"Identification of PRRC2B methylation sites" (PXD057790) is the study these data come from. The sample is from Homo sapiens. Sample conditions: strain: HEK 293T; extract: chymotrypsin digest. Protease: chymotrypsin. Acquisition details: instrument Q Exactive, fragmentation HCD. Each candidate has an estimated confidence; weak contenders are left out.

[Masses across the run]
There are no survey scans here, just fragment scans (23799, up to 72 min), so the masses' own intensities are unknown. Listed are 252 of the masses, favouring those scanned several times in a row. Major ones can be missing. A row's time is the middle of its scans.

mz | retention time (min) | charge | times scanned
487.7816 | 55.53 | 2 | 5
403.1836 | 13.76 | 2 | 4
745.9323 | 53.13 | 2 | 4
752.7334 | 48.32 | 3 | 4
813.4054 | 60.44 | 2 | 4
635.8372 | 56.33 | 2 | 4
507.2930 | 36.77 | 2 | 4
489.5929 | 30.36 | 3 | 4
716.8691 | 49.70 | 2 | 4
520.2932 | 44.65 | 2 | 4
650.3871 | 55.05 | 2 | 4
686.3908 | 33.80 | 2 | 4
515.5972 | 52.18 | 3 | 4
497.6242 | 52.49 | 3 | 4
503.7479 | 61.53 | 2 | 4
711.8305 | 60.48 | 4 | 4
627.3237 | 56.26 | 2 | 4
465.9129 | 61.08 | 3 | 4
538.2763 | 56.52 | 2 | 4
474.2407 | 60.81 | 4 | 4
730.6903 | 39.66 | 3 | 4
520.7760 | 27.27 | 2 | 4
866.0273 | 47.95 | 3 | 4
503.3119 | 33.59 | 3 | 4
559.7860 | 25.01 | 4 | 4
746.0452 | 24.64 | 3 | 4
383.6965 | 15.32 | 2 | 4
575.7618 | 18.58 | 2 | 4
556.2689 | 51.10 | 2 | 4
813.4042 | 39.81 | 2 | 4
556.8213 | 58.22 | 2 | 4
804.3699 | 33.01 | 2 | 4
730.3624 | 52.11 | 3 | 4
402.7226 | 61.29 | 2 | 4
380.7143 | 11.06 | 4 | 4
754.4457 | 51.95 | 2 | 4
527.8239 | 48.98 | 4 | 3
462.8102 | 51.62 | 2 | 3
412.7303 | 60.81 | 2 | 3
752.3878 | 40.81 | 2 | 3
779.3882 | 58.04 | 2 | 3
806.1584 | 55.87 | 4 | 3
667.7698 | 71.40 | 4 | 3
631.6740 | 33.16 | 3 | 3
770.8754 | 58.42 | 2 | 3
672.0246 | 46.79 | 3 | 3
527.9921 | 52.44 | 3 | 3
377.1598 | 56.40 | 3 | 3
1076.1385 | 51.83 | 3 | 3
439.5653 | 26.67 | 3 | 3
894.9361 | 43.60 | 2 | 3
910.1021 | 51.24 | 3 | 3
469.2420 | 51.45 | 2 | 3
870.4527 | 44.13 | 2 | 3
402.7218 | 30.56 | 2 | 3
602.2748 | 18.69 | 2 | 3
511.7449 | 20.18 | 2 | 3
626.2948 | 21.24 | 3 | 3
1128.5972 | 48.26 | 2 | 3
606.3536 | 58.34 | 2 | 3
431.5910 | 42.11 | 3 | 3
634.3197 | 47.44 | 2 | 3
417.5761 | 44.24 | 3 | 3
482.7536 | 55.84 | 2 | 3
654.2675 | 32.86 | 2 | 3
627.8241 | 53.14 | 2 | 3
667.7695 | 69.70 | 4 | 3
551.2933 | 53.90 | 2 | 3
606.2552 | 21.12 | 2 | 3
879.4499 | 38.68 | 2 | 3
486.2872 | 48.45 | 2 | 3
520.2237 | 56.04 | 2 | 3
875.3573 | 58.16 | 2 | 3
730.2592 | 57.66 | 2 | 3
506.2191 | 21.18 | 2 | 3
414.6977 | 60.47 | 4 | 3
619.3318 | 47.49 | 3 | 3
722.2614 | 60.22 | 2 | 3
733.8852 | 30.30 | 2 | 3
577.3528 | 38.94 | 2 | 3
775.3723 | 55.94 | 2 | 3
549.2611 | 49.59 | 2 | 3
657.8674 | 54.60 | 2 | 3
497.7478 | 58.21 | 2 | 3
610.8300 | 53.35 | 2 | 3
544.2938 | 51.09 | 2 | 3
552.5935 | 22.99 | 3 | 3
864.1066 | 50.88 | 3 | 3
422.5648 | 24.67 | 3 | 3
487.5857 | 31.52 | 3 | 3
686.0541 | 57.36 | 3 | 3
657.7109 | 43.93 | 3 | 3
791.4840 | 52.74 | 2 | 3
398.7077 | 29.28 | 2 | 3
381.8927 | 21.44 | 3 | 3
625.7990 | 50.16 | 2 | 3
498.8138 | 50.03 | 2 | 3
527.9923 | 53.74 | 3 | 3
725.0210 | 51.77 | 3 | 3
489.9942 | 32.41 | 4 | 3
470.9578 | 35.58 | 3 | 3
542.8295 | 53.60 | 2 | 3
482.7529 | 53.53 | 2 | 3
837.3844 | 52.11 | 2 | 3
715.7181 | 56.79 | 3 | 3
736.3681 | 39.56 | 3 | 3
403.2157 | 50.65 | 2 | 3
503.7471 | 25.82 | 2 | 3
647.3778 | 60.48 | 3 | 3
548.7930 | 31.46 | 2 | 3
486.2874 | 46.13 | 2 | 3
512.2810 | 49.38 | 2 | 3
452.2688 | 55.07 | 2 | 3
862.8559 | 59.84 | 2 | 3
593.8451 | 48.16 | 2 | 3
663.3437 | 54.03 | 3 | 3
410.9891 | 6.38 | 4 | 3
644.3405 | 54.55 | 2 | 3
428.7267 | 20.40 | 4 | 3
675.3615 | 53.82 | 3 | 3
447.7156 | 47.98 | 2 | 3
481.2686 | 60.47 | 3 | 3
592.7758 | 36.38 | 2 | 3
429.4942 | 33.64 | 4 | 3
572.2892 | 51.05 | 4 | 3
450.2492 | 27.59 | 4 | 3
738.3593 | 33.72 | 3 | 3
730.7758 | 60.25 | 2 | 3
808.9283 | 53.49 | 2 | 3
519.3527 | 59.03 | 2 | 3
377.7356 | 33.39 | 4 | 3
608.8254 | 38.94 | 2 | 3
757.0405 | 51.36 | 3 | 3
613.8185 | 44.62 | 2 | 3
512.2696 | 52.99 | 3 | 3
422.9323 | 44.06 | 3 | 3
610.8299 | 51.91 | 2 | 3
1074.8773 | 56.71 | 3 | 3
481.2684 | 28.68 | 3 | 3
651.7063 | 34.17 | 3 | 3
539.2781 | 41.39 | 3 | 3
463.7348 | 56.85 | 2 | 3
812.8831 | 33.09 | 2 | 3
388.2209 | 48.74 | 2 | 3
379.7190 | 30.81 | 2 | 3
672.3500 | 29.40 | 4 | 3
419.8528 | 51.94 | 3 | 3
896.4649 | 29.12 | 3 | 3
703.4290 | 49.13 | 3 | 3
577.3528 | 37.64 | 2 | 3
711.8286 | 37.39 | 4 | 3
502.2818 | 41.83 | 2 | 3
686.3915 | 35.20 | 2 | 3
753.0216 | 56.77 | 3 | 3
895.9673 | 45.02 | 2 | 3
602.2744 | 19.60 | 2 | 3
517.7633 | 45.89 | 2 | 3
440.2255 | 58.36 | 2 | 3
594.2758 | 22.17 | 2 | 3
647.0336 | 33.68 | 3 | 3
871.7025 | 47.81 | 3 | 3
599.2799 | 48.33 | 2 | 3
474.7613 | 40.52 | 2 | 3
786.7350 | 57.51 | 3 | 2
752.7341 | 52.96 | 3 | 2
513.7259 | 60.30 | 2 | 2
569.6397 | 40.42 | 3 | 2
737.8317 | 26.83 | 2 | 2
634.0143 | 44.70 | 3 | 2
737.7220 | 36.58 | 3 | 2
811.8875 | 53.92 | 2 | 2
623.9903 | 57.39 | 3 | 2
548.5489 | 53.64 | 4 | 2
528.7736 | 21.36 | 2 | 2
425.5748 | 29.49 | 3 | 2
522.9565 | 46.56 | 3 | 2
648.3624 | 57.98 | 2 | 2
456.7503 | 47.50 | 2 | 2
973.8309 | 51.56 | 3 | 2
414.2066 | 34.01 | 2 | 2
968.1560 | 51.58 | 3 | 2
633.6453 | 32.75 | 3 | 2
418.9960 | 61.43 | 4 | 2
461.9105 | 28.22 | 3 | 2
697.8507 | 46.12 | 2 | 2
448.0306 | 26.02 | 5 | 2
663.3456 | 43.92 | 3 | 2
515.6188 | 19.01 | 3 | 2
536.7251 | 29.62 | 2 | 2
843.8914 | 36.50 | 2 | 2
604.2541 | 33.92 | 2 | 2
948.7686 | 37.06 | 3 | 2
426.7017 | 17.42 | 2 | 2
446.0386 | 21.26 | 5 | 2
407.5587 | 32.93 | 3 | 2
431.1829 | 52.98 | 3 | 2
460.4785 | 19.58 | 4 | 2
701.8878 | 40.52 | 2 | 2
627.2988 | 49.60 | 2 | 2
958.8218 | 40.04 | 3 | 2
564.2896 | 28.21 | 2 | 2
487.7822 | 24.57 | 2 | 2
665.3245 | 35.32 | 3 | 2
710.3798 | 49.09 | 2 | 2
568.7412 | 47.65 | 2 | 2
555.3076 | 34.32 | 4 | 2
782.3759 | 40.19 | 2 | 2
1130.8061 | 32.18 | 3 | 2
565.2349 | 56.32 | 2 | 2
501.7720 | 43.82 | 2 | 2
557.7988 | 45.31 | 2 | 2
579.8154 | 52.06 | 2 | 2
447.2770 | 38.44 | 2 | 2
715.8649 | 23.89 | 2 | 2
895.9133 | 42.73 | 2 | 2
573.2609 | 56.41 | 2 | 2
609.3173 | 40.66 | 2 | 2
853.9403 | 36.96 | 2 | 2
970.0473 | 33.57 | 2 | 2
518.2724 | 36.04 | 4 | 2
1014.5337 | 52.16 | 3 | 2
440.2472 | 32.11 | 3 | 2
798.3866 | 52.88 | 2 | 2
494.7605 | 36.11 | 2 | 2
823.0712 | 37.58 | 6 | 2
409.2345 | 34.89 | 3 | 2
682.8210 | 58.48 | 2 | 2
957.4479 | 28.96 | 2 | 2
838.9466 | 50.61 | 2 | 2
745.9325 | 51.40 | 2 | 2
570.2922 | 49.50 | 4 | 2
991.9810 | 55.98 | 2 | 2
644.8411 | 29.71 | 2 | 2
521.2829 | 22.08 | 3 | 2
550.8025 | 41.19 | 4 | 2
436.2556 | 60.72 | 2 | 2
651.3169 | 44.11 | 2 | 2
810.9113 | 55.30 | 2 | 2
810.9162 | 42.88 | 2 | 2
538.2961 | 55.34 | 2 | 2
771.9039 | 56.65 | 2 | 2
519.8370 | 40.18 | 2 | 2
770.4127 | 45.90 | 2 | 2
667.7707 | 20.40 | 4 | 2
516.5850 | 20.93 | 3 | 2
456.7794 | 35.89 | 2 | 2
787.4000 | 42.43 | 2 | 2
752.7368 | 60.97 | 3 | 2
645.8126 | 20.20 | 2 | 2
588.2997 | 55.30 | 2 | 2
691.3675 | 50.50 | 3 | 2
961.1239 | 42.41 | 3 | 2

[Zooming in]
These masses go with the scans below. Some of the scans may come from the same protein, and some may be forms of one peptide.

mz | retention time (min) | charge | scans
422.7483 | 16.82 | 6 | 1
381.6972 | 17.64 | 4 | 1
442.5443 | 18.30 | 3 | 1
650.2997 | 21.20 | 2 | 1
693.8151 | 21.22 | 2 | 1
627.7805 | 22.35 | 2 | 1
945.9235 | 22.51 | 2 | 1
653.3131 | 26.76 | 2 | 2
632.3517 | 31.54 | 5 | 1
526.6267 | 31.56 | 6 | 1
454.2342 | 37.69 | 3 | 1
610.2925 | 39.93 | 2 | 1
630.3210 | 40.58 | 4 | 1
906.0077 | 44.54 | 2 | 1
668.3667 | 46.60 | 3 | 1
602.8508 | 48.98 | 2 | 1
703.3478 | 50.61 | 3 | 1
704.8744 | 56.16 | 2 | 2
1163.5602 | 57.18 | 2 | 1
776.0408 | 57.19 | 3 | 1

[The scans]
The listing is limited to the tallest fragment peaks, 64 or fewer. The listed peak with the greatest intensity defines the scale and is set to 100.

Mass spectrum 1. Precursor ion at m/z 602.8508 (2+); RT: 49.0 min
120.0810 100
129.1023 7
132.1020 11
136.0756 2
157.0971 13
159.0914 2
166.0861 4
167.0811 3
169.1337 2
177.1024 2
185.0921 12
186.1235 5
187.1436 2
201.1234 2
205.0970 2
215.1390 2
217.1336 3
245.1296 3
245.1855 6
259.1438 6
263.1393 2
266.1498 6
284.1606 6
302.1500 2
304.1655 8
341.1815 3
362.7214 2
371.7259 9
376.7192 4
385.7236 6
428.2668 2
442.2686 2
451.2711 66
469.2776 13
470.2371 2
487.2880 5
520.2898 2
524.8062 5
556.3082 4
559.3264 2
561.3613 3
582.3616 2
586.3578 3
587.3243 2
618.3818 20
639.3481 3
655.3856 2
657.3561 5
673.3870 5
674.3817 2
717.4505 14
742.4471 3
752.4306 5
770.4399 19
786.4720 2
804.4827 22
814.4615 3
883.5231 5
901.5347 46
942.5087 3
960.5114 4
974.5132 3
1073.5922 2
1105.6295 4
Candidate: VGFPSVGKSTLL - almost certain
Fragment annotation:
| m/z | ion |
|---|---|
| 120.0810 | Imm-F |
| 129.1023 | a2 |
| 132.1020 | y1 |
| 157.0971 | b2 |
| 167.0811 | int PS-H2O |
| 177.1024 | int GF-CO |
| 185.0921 | int PS |
| 186.1235 | int GK |
| 187.1436 | int TL-CO |
| 205.0970 | int GF |
| 215.1390 | int TL |
| 217.1336 | int FP-CO |
| 245.1296 | int FP |
| 245.1855 | y2 |
| 266.1498 | int PSV-H2O |
| 284.1606 | int PSV |
| 302.1500 | int GFP |
| 304.1655 | b3 |
| 341.1815 | int PSVG |
| 442.2686 | y9-H2O++ |
| 451.2711 | y9++ |
| 469.2776 | int PSVGK |
| 470.2371 | b5-H2O |
| 524.8062 | y10++ |
| 556.3082 | int PSVGKS |
| 559.3264 | a6 |
| 561.3613 | y5 |
| 587.3243 | b6 |
| 618.3818 | y6 |
| 717.4505 | y7 |
| 786.4720 | y8-H2O |
| 804.4827 | y8 |
| 883.5231 | y9-H2O |
| 901.5347 | y9 |
| 942.5087 | b10-H2O |
| 960.5114 | b10 |
| 1073.5922 | b11 |
| 1105.6295 | y11 |

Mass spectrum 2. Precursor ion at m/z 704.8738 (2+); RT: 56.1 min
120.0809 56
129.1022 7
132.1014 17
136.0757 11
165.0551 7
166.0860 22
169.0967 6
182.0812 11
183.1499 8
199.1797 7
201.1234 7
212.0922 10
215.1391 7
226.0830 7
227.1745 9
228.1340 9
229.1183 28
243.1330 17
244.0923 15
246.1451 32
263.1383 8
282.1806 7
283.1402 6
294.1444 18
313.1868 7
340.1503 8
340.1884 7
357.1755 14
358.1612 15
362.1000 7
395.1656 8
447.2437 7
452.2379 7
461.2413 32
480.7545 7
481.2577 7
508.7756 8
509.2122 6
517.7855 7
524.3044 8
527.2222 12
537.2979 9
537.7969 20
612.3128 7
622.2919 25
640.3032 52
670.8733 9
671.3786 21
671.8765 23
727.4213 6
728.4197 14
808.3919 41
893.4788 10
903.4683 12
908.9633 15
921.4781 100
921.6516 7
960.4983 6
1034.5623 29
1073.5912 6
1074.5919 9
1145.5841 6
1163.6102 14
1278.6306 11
Candidate: GSGSHTLPALLENL - almost certain
Fragment annotation:
| m/z | ion |
|---|---|
| 132.1014 | y1 |
| 169.0967 | int PA |
| 199.1797 | int LL-CO |
| 215.1391 | int TL |
| 226.0830 | int EN-H2O |
| 227.1745 | int LL |
| 228.1340 | y2-H2O |
| 229.1183 | y2-NH3 |
| 243.1330 | int LE |
| 244.0923 | int EN |
| 246.1451 | y2 |
| 282.1806 | int LPA |
| 357.1755 | y3-H2O |
| 358.1612 | y3-NH3 |
| 452.2379 | b10-H2O++ |
| 461.2413 | b10++ |
| 508.7756 | b11-H2O++ |
| 509.2122 | b6-H2O |
| 517.7855 | b11++ |
| 524.3044 | int PALLE |
| 527.2222 | b6 |
| 612.3128 | a7 |
| 622.2919 | b7-H2O |
| 640.3032 | b7 |
| 808.3919 | b9 |
| 893.4788 | a10 |
| 903.4683 | b10-H2O |
| 921.4781 | b10 |
| 1034.5623 | b11 |
| 1145.5841 | b12-H2O |
| 1163.6102 | b12 |

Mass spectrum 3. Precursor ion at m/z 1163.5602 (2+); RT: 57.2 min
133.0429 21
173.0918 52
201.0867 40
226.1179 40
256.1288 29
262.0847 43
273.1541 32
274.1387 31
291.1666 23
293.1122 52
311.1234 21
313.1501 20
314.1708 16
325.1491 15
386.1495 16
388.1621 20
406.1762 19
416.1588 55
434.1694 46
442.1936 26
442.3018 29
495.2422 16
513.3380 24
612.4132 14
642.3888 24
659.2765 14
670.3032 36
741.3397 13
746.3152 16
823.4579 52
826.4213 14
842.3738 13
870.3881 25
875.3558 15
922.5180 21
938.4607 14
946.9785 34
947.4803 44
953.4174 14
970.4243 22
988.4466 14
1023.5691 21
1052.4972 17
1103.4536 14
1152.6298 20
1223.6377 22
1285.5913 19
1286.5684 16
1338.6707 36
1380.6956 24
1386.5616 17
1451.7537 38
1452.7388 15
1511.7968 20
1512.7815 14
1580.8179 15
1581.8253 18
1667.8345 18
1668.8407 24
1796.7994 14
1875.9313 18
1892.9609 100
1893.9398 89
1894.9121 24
Candidate: TATC[Carbamidomethyl]PQSELDAETVKSILAEY - almost certain
Fragment annotation:
| m/z | ion |
|---|---|
| 133.0429 | Imm-C(cam) |
| 173.0918 | b2 |
| 201.0867 | int AE |
| 226.1179 | int PQ |
| 256.1288 | b3-H2O |
| 262.0847 | int TC[Carbamidomethyl] |
| 274.1387 | b3 |
| 293.1122 | y2-H2O |
| 311.1234 | y2 |
| 313.1501 | int PQS |
| 314.1708 | int LAE |
| 386.1495 | int C[Carbamidomethyl]PQ |
| 406.1762 | a4 |
| 416.1588 | b4-H2O |
| 434.1694 | b4 |
| 442.1936 | int PQSE |
| 442.3018 | int KSIL |
| 495.2422 | y4 |
| 659.2765 | b6 |
| 670.3032 | int PQSELD |
| 746.3152 | b7 |
| 823.4579 | y7 |
| 875.3558 | b8 |
| 922.5180 | y8 |
| 938.4607 | y17-NH3++ |
| 946.9785 | y17++ |
| 947.4803 | y17++ 13C |
| 970.4243 | b9-H2O |
| 988.4466 | b9 |
| 1023.5691 | y9 |
| 1103.4536 | b10 |
| 1152.6298 | y10 |
| 1223.6377 | y11 |
| 1338.6707 | y12 |
| 1386.5616 | b13-H2O |
| 1451.7537 | y13 |
| 1580.8179 | y14 |
| 1581.8253 | y14 13C |
| 1667.8345 | y15 |
| 1668.8407 | y15 13C |
| 1875.9313 | y17-NH3 |
| 1892.9609 | y17 |

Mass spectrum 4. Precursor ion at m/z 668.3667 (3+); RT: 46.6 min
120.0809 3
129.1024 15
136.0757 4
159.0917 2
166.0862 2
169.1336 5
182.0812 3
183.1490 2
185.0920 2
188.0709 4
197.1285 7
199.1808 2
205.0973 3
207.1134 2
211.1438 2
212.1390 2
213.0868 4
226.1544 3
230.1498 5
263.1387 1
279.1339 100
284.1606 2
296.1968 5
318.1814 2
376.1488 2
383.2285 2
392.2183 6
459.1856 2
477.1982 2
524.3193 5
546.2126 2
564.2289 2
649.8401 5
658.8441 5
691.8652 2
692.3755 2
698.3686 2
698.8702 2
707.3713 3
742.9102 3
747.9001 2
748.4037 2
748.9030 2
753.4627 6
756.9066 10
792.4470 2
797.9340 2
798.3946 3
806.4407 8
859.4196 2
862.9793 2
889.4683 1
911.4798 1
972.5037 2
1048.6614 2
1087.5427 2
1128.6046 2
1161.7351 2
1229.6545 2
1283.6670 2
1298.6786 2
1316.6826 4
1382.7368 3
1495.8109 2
Candidate: TKPKGQLPDYTSPVVLPY - almost certain
Fragment annotation:
| m/z | ion |
|---|---|
| 136.0757 | Imm-Y |
| 169.1336 | int PV-CO |
| 182.0812 | y1 |
| 183.1490 | int LP-CO |
| 185.0920 | int SP |
| 197.1285 | int PV |
| 211.1438 | int LP |
| 212.1390 | b2-H2O |
| 213.0868 | int PD |
| 226.1544 | int KP |
| 230.1498 | b2 |
| 279.1339 | y2 |
| 284.1606 | int SPV |
| 296.1968 | int PVV |
| 376.1488 | int PDY |
| 383.2285 | int SPVV |
| 392.2183 | y3 |
| 477.1982 | int PDYT |
| 524.3193 | int PKGQL |
| 564.2289 | int PDYTS |
| 649.8401 | b12-H2O++ |
| 658.8441 | b12++ |
| 698.3686 | b13-H2O++ |
| 698.8702 | b13-H2O++ 13C |
| 707.3713 | b13++ |
| 747.9001 | b14-H2O++ |
| 748.4037 | b14-H2O++ 13C |
| 748.9030 | b14-H2O++ 13C2 |
| 753.4627 | b7 |
| 756.9066 | b14++ |
| 797.9340 | b15-NH3++ |
| 806.4407 | b15++ |
| 862.9793 | b16++ |
| 1128.6046 | b10 |
| 1229.6545 | b11 |
| 1298.6786 | b12-H2O |
| 1316.6826 | b12 |

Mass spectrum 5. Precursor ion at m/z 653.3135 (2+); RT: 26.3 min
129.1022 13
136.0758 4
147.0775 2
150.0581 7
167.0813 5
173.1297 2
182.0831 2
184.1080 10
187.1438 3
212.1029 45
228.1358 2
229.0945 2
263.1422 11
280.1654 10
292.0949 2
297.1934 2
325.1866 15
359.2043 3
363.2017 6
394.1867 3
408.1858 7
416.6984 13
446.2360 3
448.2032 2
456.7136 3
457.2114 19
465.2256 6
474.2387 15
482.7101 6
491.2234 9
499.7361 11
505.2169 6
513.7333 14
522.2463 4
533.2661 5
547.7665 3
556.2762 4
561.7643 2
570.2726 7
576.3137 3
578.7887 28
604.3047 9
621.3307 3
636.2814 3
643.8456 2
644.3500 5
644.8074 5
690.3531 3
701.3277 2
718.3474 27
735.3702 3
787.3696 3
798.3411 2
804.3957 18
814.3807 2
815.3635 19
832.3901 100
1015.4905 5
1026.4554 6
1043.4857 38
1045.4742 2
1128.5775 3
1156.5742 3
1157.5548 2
Candidate: RTTSSANNPNLM - almost certain
Fragment annotation:
| m/z | ion |
|---|---|
| 150.0581 | y1 |
| 184.1080 | int NP-CO |
| 212.1029 | int NP |
| 228.1358 | int NL |
| 229.0945 | int NN |
| 263.1422 | y2 |
| 325.1866 | int PNL |
| 359.2043 | b3 |
| 408.1858 | b8-NH3++ |
| 416.6984 | b8++ |
| 446.2360 | b4 |
| 456.7136 | b9-NH3++ |
| 457.2114 | y4-NH3 |
| 465.2256 | b9++ |
| 474.2387 | y4 |
| 513.7333 | b10-NH3++ |
| 522.2463 | b10++ |
| 533.2661 | b5 |
| 570.2726 | b11-NH3++ |
| 576.3137 | a6 |
| 578.7887 | b11++ |
| 604.3047 | b6 |
| 690.3531 | a7 |
| 701.3277 | b7-NH3 |
| 718.3474 | b7 |
| 804.3957 | a8 |
| 814.3807 | b8-H2O |
| 815.3635 | b8-NH3 |
| 832.3901 | b8 |
| 1015.4905 | a10 |
| 1026.4554 | b10-NH3 |
| 1043.4857 | b10 |
| 1128.5775 | a11 |
| 1156.5742 | b11 |

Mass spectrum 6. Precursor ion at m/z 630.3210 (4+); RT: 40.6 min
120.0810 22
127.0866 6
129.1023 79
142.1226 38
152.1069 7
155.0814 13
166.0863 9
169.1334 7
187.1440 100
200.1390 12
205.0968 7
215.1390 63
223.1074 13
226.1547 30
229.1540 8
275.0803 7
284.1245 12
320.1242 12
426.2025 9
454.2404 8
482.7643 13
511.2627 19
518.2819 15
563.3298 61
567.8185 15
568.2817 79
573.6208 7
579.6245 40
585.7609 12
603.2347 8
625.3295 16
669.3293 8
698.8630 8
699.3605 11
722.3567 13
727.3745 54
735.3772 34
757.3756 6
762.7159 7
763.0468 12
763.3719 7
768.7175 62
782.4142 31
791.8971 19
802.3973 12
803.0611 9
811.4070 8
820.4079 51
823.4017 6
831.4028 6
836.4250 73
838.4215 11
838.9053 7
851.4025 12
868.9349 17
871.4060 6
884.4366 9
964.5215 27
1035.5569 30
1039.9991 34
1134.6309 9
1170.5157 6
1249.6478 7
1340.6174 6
Candidate: ITPKGGGGGGPGEGFDVAKTGDARIGF - almost certain
Fragment annotation:
| m/z | ion |
|---|---|
| 120.0810 | Imm-F |
| 127.0866 | int GP-CO |
| 155.0814 | int GP |
| 166.0863 | y1 |
| 187.1440 | a2 |
| 200.1390 | int AK |
| 205.0968 | y2-H2O |
| 215.1390 | b2 |
| 223.1074 | y2 |
| 226.1547 | int PK |
| 284.1245 | int PGE |
| 320.1242 | int GFD |
| 454.2404 | int PKGGGG |
| 482.7643 | y9++ |
| 518.2819 | y10++ |
| 563.3298 | y5 |
| 567.8185 | y11++ |
| 579.6245 | y17+++ |
| 625.3295 | y12++ |
| 698.8630 | y13++ |
| 699.3605 | y13++ 13C |
| 727.3745 | y14++ |
| 735.3772 | y7 |
| 768.7175 | y25+++ |
| 782.4142 | b10 |
| 791.8971 | y15++ |
| 802.3973 | y26+++ |
| 811.4070 | y16-H2O++ |
| 820.4079 | y16++ |
| 836.4250 | y8 |
| 868.9349 | y17++ |
| 964.5215 | y9 |
| 1035.5569 | y10 |
| 1039.9991 | y23++ |
| 1134.6309 | y11 |
| 1249.6478 | y12 |

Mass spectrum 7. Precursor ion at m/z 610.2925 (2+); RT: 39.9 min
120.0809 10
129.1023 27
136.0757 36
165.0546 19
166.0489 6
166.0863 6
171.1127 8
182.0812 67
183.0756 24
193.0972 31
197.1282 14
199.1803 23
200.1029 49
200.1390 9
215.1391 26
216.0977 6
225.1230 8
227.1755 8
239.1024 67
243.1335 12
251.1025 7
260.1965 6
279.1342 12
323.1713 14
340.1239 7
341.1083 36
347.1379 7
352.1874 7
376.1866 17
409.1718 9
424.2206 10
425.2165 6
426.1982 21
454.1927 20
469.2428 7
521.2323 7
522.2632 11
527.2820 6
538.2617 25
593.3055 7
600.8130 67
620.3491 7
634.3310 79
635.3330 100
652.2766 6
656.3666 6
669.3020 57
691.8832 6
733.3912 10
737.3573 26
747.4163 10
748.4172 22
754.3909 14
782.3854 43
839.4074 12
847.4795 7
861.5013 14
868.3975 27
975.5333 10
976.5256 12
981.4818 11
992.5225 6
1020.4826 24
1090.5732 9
Candidate: AQPPGATNMIGY - almost certain
Fragment annotation:
| m/z | ion |
|---|---|
| 136.0757 | Imm-Y |
| 182.0812 | y1 |
| 183.0756 | b2-NH3 |
| 200.1029 | b2 |
| 239.1024 | y2 |
| 323.1713 | int QPP |
| 347.1379 | int TNM |
| 352.1874 | y3 |
| 424.2206 | int PPGAT |
| 522.2632 | b6 |
| 538.2617 | int PPGATN |
| 737.3573 | b8 |
| 868.3975 | b9 |
| 981.4818 | b10 |
| 1020.4826 | y10 |

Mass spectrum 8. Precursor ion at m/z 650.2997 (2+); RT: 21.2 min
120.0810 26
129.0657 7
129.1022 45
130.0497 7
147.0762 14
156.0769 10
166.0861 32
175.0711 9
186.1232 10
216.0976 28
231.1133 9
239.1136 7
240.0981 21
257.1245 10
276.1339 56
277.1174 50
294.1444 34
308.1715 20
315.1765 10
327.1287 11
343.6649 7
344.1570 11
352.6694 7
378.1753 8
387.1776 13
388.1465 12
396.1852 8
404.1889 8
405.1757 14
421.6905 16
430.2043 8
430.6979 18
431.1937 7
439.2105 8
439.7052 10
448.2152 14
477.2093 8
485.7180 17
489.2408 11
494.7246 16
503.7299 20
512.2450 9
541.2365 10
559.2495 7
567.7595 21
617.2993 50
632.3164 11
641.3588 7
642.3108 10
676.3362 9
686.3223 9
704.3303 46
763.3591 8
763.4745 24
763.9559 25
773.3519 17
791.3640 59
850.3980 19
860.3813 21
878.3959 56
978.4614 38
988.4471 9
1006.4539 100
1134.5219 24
Candidate: TGRSSQSSSQQF - almost certain
Fragment annotation:
| m/z | ion |
|---|---|
| 120.0810 | Imm-F |
| 147.0762 | int SS-CO |
| 166.0861 | y1 |
| 175.0711 | int SS |
| 216.0976 | int SQ |
| 257.1245 | int QQ |
| 276.1339 | y2-H2O |
| 277.1174 | y2-NH3 |
| 294.1444 | y2 |
| 315.1765 | b3 |
| 343.6649 | b7-H2O++ |
| 344.1570 | b7-NH3++ |
| 352.6694 | b7++ |
| 387.1776 | b8-H2O++ |
| 396.1852 | b8++ |
| 404.1889 | y3-H2O |
| 405.1757 | y3-NH3 |
| 430.6979 | b9-H2O++ |
| 439.7052 | b9++ |
| 489.2408 | b5 |
| 494.7246 | b10-H2O++ |
| 503.7299 | b10++ |
| 559.2495 | b11-NH3++ |
| 567.7595 | b11++ |
| 617.2993 | b6 |
| 676.3362 | a7 |
| 686.3223 | b7-H2O |
| 704.3303 | b7 |
| 773.3519 | b8-H2O |
| 791.3640 | b8 |
| 850.3980 | a9 |
| 860.3813 | b9-H2O |
| 878.3959 | b9 |
| 978.4614 | a10 |
| 988.4471 | b10-H2O |
| 1006.4539 | b10 |
| 1134.5219 | b11 |

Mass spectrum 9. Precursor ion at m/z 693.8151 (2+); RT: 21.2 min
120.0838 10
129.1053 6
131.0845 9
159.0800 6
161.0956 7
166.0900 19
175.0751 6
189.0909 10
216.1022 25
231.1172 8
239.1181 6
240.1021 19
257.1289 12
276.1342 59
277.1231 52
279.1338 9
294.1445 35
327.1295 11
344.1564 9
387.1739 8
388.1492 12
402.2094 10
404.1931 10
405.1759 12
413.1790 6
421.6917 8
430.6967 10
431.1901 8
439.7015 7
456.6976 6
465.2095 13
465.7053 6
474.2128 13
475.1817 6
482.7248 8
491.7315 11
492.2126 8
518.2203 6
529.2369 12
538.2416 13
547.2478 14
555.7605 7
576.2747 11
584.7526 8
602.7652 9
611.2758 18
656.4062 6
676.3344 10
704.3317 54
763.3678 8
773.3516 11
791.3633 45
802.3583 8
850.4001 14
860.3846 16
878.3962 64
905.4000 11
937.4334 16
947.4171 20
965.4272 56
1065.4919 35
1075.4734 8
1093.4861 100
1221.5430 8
Against scan 8, the neutral mass is about 87.03 Da heavier. Recurring here: that scan's y2. Moved by the same mass: scan 8's b3 to 402.2094 (b4 here), b5 to 576.2747 (b6 here), b6 to 704.3317 (b7 here), b7 to 791.3633 (b8 here), b8 to 878.3962 (b9 here).
Candidate: STGRSSQSSSQQF - almost certain
Fragment annotation:
| m/z | ion |
|---|---|
| 276.1342 | y2-H2O |
| 294.1445 | y2 |
| 344.1564 | b7-NH3++ |
| 402.2094 | b4 |
| 404.1931 | y3-H2O |
| 405.1759 | y3-NH3 |
| 430.6967 | b9-H2O++ |
| 431.1901 | b9-NH3++ |
| 439.7015 | b9++ |
| 474.2128 | b10-H2O++ |
| 492.2126 | y4-NH3 |
| 538.2416 | b11-H2O++ |
| 547.2478 | b11++ |
| 576.2747 | b6 |
| 602.7652 | b12-NH3++ |
| 611.2758 | b12++ |
| 676.3344 | a7 |
| 704.3317 | b7 |
| 763.3678 | a8 |
| 773.3516 | b8-H2O |
| 791.3633 | b8 |
| 850.4001 | a9 |
| 860.3846 | b9-H2O |
| 878.3962 | b9 |
| 937.4334 | a10 |
| 947.4171 | b10-H2O |
| 965.4272 | b10 |
| 1065.4919 | a11 |
| 1075.4734 | b11-H2O |
| 1093.4861 | b11 |
| 1221.5430 | b12 |

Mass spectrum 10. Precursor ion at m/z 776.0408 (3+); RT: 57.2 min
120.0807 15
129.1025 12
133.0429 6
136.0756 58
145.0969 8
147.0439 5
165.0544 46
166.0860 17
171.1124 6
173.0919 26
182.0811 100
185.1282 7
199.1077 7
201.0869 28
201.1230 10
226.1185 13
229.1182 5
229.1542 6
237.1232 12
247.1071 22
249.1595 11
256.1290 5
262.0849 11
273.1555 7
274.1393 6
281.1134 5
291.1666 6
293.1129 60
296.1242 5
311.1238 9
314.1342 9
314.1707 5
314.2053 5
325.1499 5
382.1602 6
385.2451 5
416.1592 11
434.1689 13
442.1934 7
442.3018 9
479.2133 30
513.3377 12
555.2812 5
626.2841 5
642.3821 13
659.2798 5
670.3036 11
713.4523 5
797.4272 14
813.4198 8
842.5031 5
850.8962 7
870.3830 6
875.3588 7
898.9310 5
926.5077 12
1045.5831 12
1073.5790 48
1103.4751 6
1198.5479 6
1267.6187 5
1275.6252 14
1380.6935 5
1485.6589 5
The same neutral mass as scan 3, in a different charge state and at about the same time. Recurring here: that scan's b2, b3, b4, b6, b8, b10 and y2.
Candidate: TATC[Carbamidomethyl]PQSELDAETVKSILAEY - highly likely
Fragment annotation:
| m/z | ion |
|---|---|
| 133.0429 | Imm-C(cam) |
| 136.0756 | Imm-Y |
| 145.0969 | a2 |
| 173.0919 | b2 |
| 182.0811 | y1 |
| 256.1290 | b3-H2O |
| 274.1393 | b3 |
| 293.1129 | y2-H2O |
| 311.1238 | y2 |
| 314.1707 | int LAE |
| 314.2053 | int SIL |
| 382.1602 | y3 |
| 385.2451 | int SILA |
| 416.1592 | b4-H2O |
| 434.1689 | b4 |
| 442.1934 | int PQSE |
| 442.3018 | int KSIL |
| 659.2798 | b6 |
| 670.3036 | int PQSELD |
| 850.8962 | b16-H2O++ |
| 875.3588 | b8 |
| 1103.4751 | b10 |
| 1485.6589 | b14-H2O |

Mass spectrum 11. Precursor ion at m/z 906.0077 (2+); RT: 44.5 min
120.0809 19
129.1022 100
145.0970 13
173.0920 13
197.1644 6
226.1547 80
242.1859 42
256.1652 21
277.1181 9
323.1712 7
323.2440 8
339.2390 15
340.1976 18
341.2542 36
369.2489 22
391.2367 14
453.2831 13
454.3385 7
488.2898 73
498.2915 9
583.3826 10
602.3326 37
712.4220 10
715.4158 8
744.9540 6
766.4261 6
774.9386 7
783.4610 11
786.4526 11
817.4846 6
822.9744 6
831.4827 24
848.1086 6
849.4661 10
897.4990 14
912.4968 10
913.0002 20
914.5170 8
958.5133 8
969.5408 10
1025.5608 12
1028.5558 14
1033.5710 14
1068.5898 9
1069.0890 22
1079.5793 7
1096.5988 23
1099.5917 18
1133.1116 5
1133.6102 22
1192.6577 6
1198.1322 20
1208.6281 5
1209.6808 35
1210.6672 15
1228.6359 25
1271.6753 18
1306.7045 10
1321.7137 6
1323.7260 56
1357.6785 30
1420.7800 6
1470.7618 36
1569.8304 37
Candidate: IKVLEEANQAINPKLM - almost certain
Fragment annotation:
| m/z | ion |
|---|---|
| 226.1547 | int PK |
| 242.1859 | b2 |
| 323.2440 | b3-H2O |
| 339.2390 | int PKL |
| 340.1976 | int NPK |
| 341.2542 | b3 |
| 391.2367 | y3 |
| 453.2831 | int INPK |
| 454.3385 | b4 |
| 488.2898 | y4 |
| 583.3826 | b5 |
| 602.3326 | y5 |
| 712.4220 | b6 |
| 715.4158 | y6 |
| 774.9386 | b14++ |
| 783.4610 | b7 |
| 786.4526 | y7 |
| 822.9744 | b15-NH3++ |
| 831.4827 | b15++ |
| 849.4661 | y15++ |
| 897.4990 | b8 |
| 914.5170 | y8 |
| 1025.5608 | b9 |
| 1028.5558 | y9 |
| 1079.5793 | b10-NH3 |
| 1096.5988 | b10 |
| 1099.5917 | y10 |
| 1192.6577 | b11-NH3 |
| 1209.6808 | b11 |
| 1228.6359 | y11 |
| 1306.7045 | b12-NH3 |
| 1323.7260 | b12 |
| 1357.6785 | y12 |
| 1420.7800 | b13 |
| 1470.7618 | y13 |
| 1569.8304 | y14 |

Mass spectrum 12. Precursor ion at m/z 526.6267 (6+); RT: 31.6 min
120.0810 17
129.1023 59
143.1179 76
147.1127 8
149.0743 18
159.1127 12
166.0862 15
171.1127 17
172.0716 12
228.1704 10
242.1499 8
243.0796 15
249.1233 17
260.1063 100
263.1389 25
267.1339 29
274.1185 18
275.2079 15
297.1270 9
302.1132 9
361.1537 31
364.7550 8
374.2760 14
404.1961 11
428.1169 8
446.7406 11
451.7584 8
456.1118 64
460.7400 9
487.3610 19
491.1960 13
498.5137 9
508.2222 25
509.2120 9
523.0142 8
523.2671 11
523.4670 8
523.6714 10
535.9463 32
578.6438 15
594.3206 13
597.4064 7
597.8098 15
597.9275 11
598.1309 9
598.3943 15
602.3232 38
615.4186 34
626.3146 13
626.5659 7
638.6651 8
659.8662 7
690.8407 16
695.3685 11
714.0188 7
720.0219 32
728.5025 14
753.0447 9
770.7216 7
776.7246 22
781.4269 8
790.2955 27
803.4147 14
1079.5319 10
Candidate: GLSVKHNPQKVGKDHTLEDEDVIQIVKK - highly likely
Fragment annotation:
| m/z | ion |
|---|---|
| 129.1023 | y1-H2O |
| 143.1179 | a2 |
| 147.1127 | y1 |
| 171.1127 | b2 |
| 275.2079 | y2 |
| 364.7550 | y6++ |
| 374.2760 | y3 |
| 487.3610 | y4 |
| 598.3943 | y5-NH3 |
| 615.4186 | y5 |
| 695.3685 | b19+++ |
| 728.5025 | y6 |
| 776.7246 | b21+++ |

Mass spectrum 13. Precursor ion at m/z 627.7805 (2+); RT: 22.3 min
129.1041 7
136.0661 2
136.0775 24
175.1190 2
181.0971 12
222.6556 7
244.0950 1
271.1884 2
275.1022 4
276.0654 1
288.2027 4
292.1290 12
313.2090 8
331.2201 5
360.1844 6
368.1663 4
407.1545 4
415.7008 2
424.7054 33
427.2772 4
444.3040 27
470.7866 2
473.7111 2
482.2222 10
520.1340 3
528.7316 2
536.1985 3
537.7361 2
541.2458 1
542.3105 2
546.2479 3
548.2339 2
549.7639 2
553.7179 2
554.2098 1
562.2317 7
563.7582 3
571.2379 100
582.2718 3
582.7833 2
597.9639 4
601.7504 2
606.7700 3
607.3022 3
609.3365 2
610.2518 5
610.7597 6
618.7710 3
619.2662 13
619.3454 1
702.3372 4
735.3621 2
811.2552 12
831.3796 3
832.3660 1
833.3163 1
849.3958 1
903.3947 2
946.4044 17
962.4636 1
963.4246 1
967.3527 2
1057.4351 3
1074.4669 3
Candidate: YQDEC[Carbamidomethyl]DRRL - almost certain
Fragment annotation:
| m/z | ion |
|---|---|
| 136.0775 | Imm-Y |
| 244.0950 | int QD |
| 275.1022 | b2-NH3 |
| 276.0654 | int C[Carbamidomethyl]D |
| 288.2027 | y2 |
| 292.1290 | b2 |
| 313.2090 | int RR |
| 360.1844 | y5++ |
| 407.1545 | b3 |
| 415.7008 | y6-H2O++ |
| 424.7054 | y6++ |
| 427.2772 | y3-NH3 |
| 444.3040 | y3 |
| 482.2222 | y7++ |
| 520.1340 | int DEC[Carbamidomethyl]D |
| 536.1985 | b4 |
| 537.7361 | y8-NH3++ |
| 546.2479 | y8++ |
| 553.7179 | b8-NH3++ |
| 562.2317 | b8++ |
| 618.7710 | parent-H2O++ |
| 619.2662 | parent-NH3++ |
| 702.3372 | y5-NH3 |
| 811.2552 | b6 |
| 831.3796 | y6-NH3 |
| 946.4044 | y7-NH3 |
| 963.4246 | y7 |
| 967.3527 | b7 |
| 1074.4669 | y8-NH3 |

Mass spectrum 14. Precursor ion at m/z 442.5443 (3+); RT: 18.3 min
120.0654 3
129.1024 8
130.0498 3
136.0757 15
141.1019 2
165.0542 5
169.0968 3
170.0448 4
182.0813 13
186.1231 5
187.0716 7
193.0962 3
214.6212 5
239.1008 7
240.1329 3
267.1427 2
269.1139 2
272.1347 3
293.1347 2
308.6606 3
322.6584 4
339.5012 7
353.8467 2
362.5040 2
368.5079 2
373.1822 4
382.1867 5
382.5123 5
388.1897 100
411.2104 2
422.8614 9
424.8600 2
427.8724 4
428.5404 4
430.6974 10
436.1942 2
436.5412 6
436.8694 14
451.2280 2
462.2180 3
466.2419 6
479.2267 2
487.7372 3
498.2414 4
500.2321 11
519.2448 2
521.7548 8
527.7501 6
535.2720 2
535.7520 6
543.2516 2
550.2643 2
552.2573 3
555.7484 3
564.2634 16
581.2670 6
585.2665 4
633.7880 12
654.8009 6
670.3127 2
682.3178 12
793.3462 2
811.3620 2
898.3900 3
Candidate: RDRSETDRAGY - almost certain
Fragment annotation:
| m/z | ion |
|---|---|
| 136.0757 | Imm-Y |
| 182.0813 | y1 |
| 214.6212 | b3++ |
| 239.1008 | y2 |
| 272.1347 | b2 |
| 322.6584 | b5++ |
| 373.1822 | b6++ |
| 411.2104 | b3-NH3 |
| 430.6974 | b7++ |
| 436.5412 | parent-H2O+++ |
| 436.8694 | parent-NH3+++ |
| 466.2419 | y4 |
| 498.2414 | b4-NH3 |
| 500.2321 | b8-NH3++ |
| 519.2448 | y9-NH3++ |
| 527.7501 | y9++ |
| 535.7520 | b9-NH3++ |
| 564.2634 | b10-NH3++ |
| 581.2670 | y5 |
| 585.2665 | y10++ |
| 682.3178 | y6 |
| 793.3462 | y7-H2O |
| 811.3620 | y7 |
| 898.3900 | y8 |

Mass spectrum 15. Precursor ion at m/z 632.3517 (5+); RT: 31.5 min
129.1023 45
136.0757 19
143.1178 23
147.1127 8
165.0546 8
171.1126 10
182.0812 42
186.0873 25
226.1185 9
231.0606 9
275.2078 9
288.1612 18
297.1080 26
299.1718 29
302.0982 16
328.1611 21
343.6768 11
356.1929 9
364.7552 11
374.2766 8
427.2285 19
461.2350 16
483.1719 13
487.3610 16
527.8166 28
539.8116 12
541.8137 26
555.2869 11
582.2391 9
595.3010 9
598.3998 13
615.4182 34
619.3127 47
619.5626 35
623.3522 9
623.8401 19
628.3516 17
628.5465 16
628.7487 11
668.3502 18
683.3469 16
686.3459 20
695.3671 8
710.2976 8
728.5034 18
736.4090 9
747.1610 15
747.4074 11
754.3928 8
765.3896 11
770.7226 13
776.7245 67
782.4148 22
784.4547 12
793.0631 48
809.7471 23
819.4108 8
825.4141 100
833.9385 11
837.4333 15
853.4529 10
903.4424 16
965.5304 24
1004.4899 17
Candidate: GLSVKHNPQKVGKDHTLEDEDVIQIVKK via the M+3 peak - highly likely
Fragment annotation:
| m/z | ion |
|---|---|
| 129.1023 | y1-H2O |
| 143.1178 | a2 |
| 147.1127 | y1 |
| 171.1126 | b2 |
| 275.2078 | y2 |
| 364.7552 | y6++ |
| 374.2766 | y3 |
| 487.3610 | y4 |
| 615.4182 | y5 |
| 623.3522 | b12++ |
| 695.3671 | b19+++ |
| 728.5034 | y6 |
| 736.4090 | b7 |
| 776.7245 | b21+++ |
| 809.7471 | b22+++ |

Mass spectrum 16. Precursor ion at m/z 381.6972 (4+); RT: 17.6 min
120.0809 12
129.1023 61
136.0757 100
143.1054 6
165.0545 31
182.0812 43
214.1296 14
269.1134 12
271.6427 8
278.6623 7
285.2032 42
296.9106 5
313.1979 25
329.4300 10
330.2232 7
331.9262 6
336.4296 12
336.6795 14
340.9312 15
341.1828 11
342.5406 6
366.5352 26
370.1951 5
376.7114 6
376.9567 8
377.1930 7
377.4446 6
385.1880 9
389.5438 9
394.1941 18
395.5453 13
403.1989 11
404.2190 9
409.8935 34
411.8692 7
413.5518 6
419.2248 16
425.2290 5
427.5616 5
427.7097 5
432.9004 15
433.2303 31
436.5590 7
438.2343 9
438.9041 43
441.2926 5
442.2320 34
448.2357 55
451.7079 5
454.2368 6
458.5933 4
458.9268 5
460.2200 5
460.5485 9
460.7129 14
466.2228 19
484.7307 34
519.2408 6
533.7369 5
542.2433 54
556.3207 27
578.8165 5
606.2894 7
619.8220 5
Candidate: RGVKDGGRRDSASY - almost certain
Fragment annotation:
| m/z | ion |
|---|---|
| 136.0757 | Imm-Y |
| 182.0812 | y1 |
| 214.1296 | b2 |
| 269.1134 | y2 |
| 278.6623 | b5++ |
| 285.2032 | a3 |
| 313.1979 | b3 |
| 366.5352 | b10+++ |
| 377.1930 | parent-H2O++++ |
| 377.4446 | parent-NH3++++ |
| 395.5453 | b11+++ |
| 419.2248 | b12+++ |
| 427.7097 | y7++ |
| 441.2926 | b4 |
| 448.2357 | b13+++ |
| 484.7307 | y9++ |
| 542.2433 | y10++ |
| 556.3207 | b5 |
| 606.2894 | y11++ |
| 619.8220 | b12-NH3++ |

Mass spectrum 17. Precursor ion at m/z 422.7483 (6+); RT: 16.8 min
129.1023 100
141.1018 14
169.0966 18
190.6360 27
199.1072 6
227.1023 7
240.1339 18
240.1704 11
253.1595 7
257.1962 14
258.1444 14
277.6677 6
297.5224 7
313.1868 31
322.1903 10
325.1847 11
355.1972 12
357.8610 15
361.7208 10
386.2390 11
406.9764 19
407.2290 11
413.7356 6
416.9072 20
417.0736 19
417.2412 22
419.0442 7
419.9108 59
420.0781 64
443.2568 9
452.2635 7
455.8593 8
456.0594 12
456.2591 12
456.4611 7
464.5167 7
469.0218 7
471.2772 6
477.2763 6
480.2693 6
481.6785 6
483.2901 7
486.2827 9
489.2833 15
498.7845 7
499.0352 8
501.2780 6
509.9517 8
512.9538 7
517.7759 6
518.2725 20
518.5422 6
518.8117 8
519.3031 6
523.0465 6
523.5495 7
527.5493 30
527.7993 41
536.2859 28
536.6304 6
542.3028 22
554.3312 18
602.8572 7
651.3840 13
Candidate: none found

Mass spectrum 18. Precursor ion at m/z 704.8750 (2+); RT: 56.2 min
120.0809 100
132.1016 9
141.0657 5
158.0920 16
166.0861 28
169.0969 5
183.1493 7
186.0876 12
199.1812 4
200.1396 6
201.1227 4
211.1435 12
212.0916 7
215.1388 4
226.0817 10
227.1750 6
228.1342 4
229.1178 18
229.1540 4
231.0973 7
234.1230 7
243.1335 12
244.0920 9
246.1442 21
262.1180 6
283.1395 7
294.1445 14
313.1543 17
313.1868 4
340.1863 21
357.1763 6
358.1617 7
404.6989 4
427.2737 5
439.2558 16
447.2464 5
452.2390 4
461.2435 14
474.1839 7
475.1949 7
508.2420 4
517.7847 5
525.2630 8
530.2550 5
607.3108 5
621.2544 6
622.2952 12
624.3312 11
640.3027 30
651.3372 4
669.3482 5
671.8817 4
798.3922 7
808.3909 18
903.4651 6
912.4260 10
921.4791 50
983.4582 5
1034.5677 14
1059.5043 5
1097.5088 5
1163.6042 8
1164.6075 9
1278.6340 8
Same precursor as scan 2 and at about the same time. Recurring here: that scan's b9, b10, b10++, b11, b11++, b12, y1 and y2.
Candidate: GSGSHTLPALLENL - highly likely
Fragment annotation:
| m/z | ion |
|---|---|
| 132.1016 | y1 |
| 228.1342 | y2-H2O |
| 229.1178 | y2-NH3 |
| 246.1442 | y2 |
| 357.1763 | y3-H2O |
| 358.1617 | y3-NH3 |
| 404.6989 | b9++ |
| 452.2390 | b10-H2O++ |
| 461.2435 | b10++ |
| 517.7847 | b11++ |
| 622.2952 | b7-H2O |
| 624.3312 | y12-NH3++ |
| 640.3027 | b7 |
| 808.3909 | b9 |
| 903.4651 | b10-H2O |
| 921.4791 | b10 |
| 1034.5677 | b11 |
| 1163.6042 | b12 |
| 1164.6075 | b12 13C |

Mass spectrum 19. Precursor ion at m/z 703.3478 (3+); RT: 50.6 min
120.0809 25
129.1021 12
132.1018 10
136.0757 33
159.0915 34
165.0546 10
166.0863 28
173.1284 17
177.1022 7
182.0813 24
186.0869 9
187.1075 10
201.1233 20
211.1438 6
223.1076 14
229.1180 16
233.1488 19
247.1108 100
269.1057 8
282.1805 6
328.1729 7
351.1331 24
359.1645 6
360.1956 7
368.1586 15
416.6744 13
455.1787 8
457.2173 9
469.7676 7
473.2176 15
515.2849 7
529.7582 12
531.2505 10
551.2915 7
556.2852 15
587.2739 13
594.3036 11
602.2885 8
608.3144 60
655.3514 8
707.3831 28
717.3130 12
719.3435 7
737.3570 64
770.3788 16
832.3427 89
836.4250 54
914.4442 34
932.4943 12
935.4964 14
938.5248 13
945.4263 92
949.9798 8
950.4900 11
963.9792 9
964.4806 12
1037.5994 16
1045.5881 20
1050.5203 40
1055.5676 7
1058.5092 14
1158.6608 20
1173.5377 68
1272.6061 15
Candidate: RSDATADDLIDVVEGNRVY - almost certain
Fragment annotation:
| m/z | ion |
|---|---|
| 136.0757 | Imm-Y |
| 182.0813 | y1 |
| 201.1233 | int DL-CO |
| 229.1180 | int DL |
| 328.1729 | int GNR |
| 359.1645 | b3 |
| 416.6744 | b8++ |
| 457.2173 | int EGNR |
| 473.2176 | b9++ |
| 529.7582 | b10++ |
| 531.2505 | b5 |
| 551.2915 | y4 |
| 587.2739 | b11++ |
| 602.2885 | b6 |
| 608.3144 | y5 |
| 717.3130 | b7 |
| 719.3435 | y6-H2O |
| 737.3570 | y6 |
| 832.3427 | b8 |
| 836.4250 | y7 |
| 914.4442 | b17++ |
| 935.4964 | y8 |
| 945.4263 | b9 |
| 963.9792 | b18++ |
| 964.4806 | b18++ 13C |
| 1050.5203 | y9 |
| 1058.5092 | b10 |
| 1173.5377 | b11 |
| 1272.6061 | b12 |

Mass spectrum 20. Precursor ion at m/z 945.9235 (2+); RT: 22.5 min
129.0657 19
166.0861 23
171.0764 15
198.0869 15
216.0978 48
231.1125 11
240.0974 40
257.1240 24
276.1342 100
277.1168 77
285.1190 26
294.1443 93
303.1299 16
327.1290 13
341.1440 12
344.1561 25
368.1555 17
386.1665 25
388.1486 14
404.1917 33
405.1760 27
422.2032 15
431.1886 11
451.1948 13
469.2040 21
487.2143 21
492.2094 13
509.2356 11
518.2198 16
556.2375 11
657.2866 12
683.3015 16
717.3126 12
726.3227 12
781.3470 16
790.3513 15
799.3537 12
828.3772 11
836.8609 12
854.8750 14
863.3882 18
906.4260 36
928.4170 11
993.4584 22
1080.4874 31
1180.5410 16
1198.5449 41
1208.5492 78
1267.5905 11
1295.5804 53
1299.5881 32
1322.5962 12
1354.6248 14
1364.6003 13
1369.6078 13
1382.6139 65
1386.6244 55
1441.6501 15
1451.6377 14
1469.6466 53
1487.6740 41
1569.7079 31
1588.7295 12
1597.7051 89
Against scan 9, the neutral mass is about 504.22 Da heavier. The peaks in common include scan 9's y2. Shifted by that mass: that scan's b4 to 906.4260 (b10 here), b6 to 1080.4874 (b12 here), b7 to 1208.5492 (b13 here), b8 to 1295.5804 (b14 here), b9 to 1382.6139 (b15 here).
Candidate: GASSTTSTGRSSQSSSQQF - almost certain
Fragment annotation:
| m/z | ion |
|---|---|
| 129.0657 | b2 |
| 166.0861 | y1 |
| 198.0869 | b3-H2O |
| 216.0978 | b3 |
| 257.1240 | int QQ |
| 276.1342 | y2-H2O |
| 277.1168 | y2-NH3 |
| 285.1190 | b4-H2O |
| 294.1443 | y2 |
| 303.1299 | b4 |
| 344.1561 | int SQQ |
| 386.1665 | b5-H2O |
| 404.1917 | y3-H2O |
| 405.1760 | y3-NH3 |
| 422.2032 | y3 |
| 431.1886 | int SSQQ |
| 487.2143 | b6-H2O |
| 492.2094 | y4-NH3 |
| 509.2356 | y4 |
| 683.3015 | y6 |
| 726.3227 | b16-H2O++ |
| 790.3513 | b17-H2O++ |
| 799.3537 | b17++ |
| 854.8750 | b18-NH3++ |
| 863.3882 | b18++ |
| 906.4260 | b10 |
| 993.4584 | b11 |
| 1080.4874 | b12 |
| 1180.5410 | y11-H2O |
| 1198.5449 | y11 |
| 1208.5492 | b13 |
| 1267.5905 | a14 |
| 1295.5804 | b14 |
| 1299.5881 | y12 |
| 1354.6248 | a15 |
| 1364.6003 | b15-H2O |
| 1369.6078 | y13-NH3 |
| 1382.6139 | b15 |
| 1386.6244 | y13 |
| 1441.6501 | a16 |
| 1451.6377 | b16-H2O |
| 1469.6466 | b16 |
| 1487.6740 | y14 |
| 1569.7079 | a17 |
| 1588.7295 | y15 |
| 1597.7051 | b17 |

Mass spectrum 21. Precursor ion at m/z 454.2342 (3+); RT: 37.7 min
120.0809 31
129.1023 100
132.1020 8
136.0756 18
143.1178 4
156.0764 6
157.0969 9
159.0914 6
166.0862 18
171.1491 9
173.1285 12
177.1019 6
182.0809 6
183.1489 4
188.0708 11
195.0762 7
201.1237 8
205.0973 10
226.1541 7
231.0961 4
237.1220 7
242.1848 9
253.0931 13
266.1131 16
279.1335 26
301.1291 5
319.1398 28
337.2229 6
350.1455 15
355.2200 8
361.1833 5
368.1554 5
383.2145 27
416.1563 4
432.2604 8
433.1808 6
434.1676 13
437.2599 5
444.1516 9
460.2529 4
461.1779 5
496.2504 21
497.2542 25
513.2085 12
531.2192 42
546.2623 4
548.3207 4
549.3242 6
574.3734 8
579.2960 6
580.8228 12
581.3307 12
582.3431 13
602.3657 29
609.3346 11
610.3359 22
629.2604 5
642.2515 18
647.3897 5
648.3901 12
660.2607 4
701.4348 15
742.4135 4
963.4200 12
Candidate: GVIKGFVEPDHY - almost certain
Fragment annotation:
| m/z | ion |
|---|---|
| 120.0809 | Imm-F |
| 129.1023 | a2 |
| 136.0756 | Imm-Y |
| 157.0969 | b2 |
| 177.1019 | int GF-CO |
| 182.0809 | y1 |
| 205.0973 | int GF |
| 242.1848 | a3 |
| 253.0931 | int DH |
| 266.1131 | y4++ |
| 301.1291 | y2-H2O |
| 319.1398 | y2 |
| 350.1455 | int PDH |
| 416.1563 | y3-H2O |
| 432.2604 | int KGFV |
| 434.1676 | y3 |
| 513.2085 | y4-H2O |
| 531.2192 | y4 |
| 546.2623 | y9++ |
| 574.3734 | a6 |
| 602.3657 | b6 |
| 642.2515 | y5-H2O |
| 660.2607 | y5 |
| 701.4348 | b7 |
| 963.4200 | y8 |

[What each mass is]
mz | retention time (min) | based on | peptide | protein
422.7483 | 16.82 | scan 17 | unlabelled | -
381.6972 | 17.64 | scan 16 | RGVKDGGRRDSASY | DDX17
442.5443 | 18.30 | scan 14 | RDRSETDRAGY | DDX17
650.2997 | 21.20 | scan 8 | TGRSSQSSSQQF | DDX17
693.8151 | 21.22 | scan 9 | STGRSSQSSSQQF | DDX17
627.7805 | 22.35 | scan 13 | YQDEC[Carbamidomethyl]DRRL | DDX17
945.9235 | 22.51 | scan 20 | GASSTTSTGRSSQSSSQQF | DDX17
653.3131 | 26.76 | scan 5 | RTTSSANNPNLM | DDX17
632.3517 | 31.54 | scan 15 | GLSVKHNPQKVGKDHTLEDEDVIQIVKK via the M+3 peak | DRG1
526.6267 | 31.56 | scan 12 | GLSVKHNPQKVGKDHTLEDEDVIQIVKK | DRG1
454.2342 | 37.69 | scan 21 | GVIKGFVEPDHY | TFRC
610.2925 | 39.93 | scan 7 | AQPPGATNMIGY | DDX17
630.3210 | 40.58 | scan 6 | ITPKGGGGGGPGEGFDVAKTGDARIGF | DRG1
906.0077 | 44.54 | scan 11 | IKVLEEANQAINPKLM | DDX17
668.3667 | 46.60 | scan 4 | TKPKGQLPDYTSPVVLPY | DRG1
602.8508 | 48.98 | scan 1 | VGFPSVGKSTLL | DRG1
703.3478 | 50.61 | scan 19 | RSDATADDLIDVVEGNRVY | DRG1
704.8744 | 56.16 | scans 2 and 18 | GSGSHTLPALLENL | TFRC
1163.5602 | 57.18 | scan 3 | TATC[Carbamidomethyl]PQSELDAETVKSILAEY | DRG1
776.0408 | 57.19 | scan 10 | TATC[Carbamidomethyl]PQSELDAETVKSILAEY | DRG1

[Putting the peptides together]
- Scans 1, 3, 4, 6, 10, 12, 15 and 19: 6 peptides of Developmentally-regulated GTP-binding protein 1 (DRG1, Q9Y295). These scans cover residues 43-81, 192-212, 222-240, 296-313 and 340-367 of its 367 residues.
- Scans 2, 18 and 21: 2 peptides of Transferrin receptor protein 1 (TFRC, P02786). These scans cover residues 391-402 and 703-716 of its 760 residues.
- Scans 5, 7, 8, 9, 11, 13, 14, 16 and 20: 9 peptides of Probable ATP-dependent RNA helicase DDX17 (DDX17, Q92841). These scans cover residues 534-549, 568-613, 661-679 and 698-709 of its 729 residues.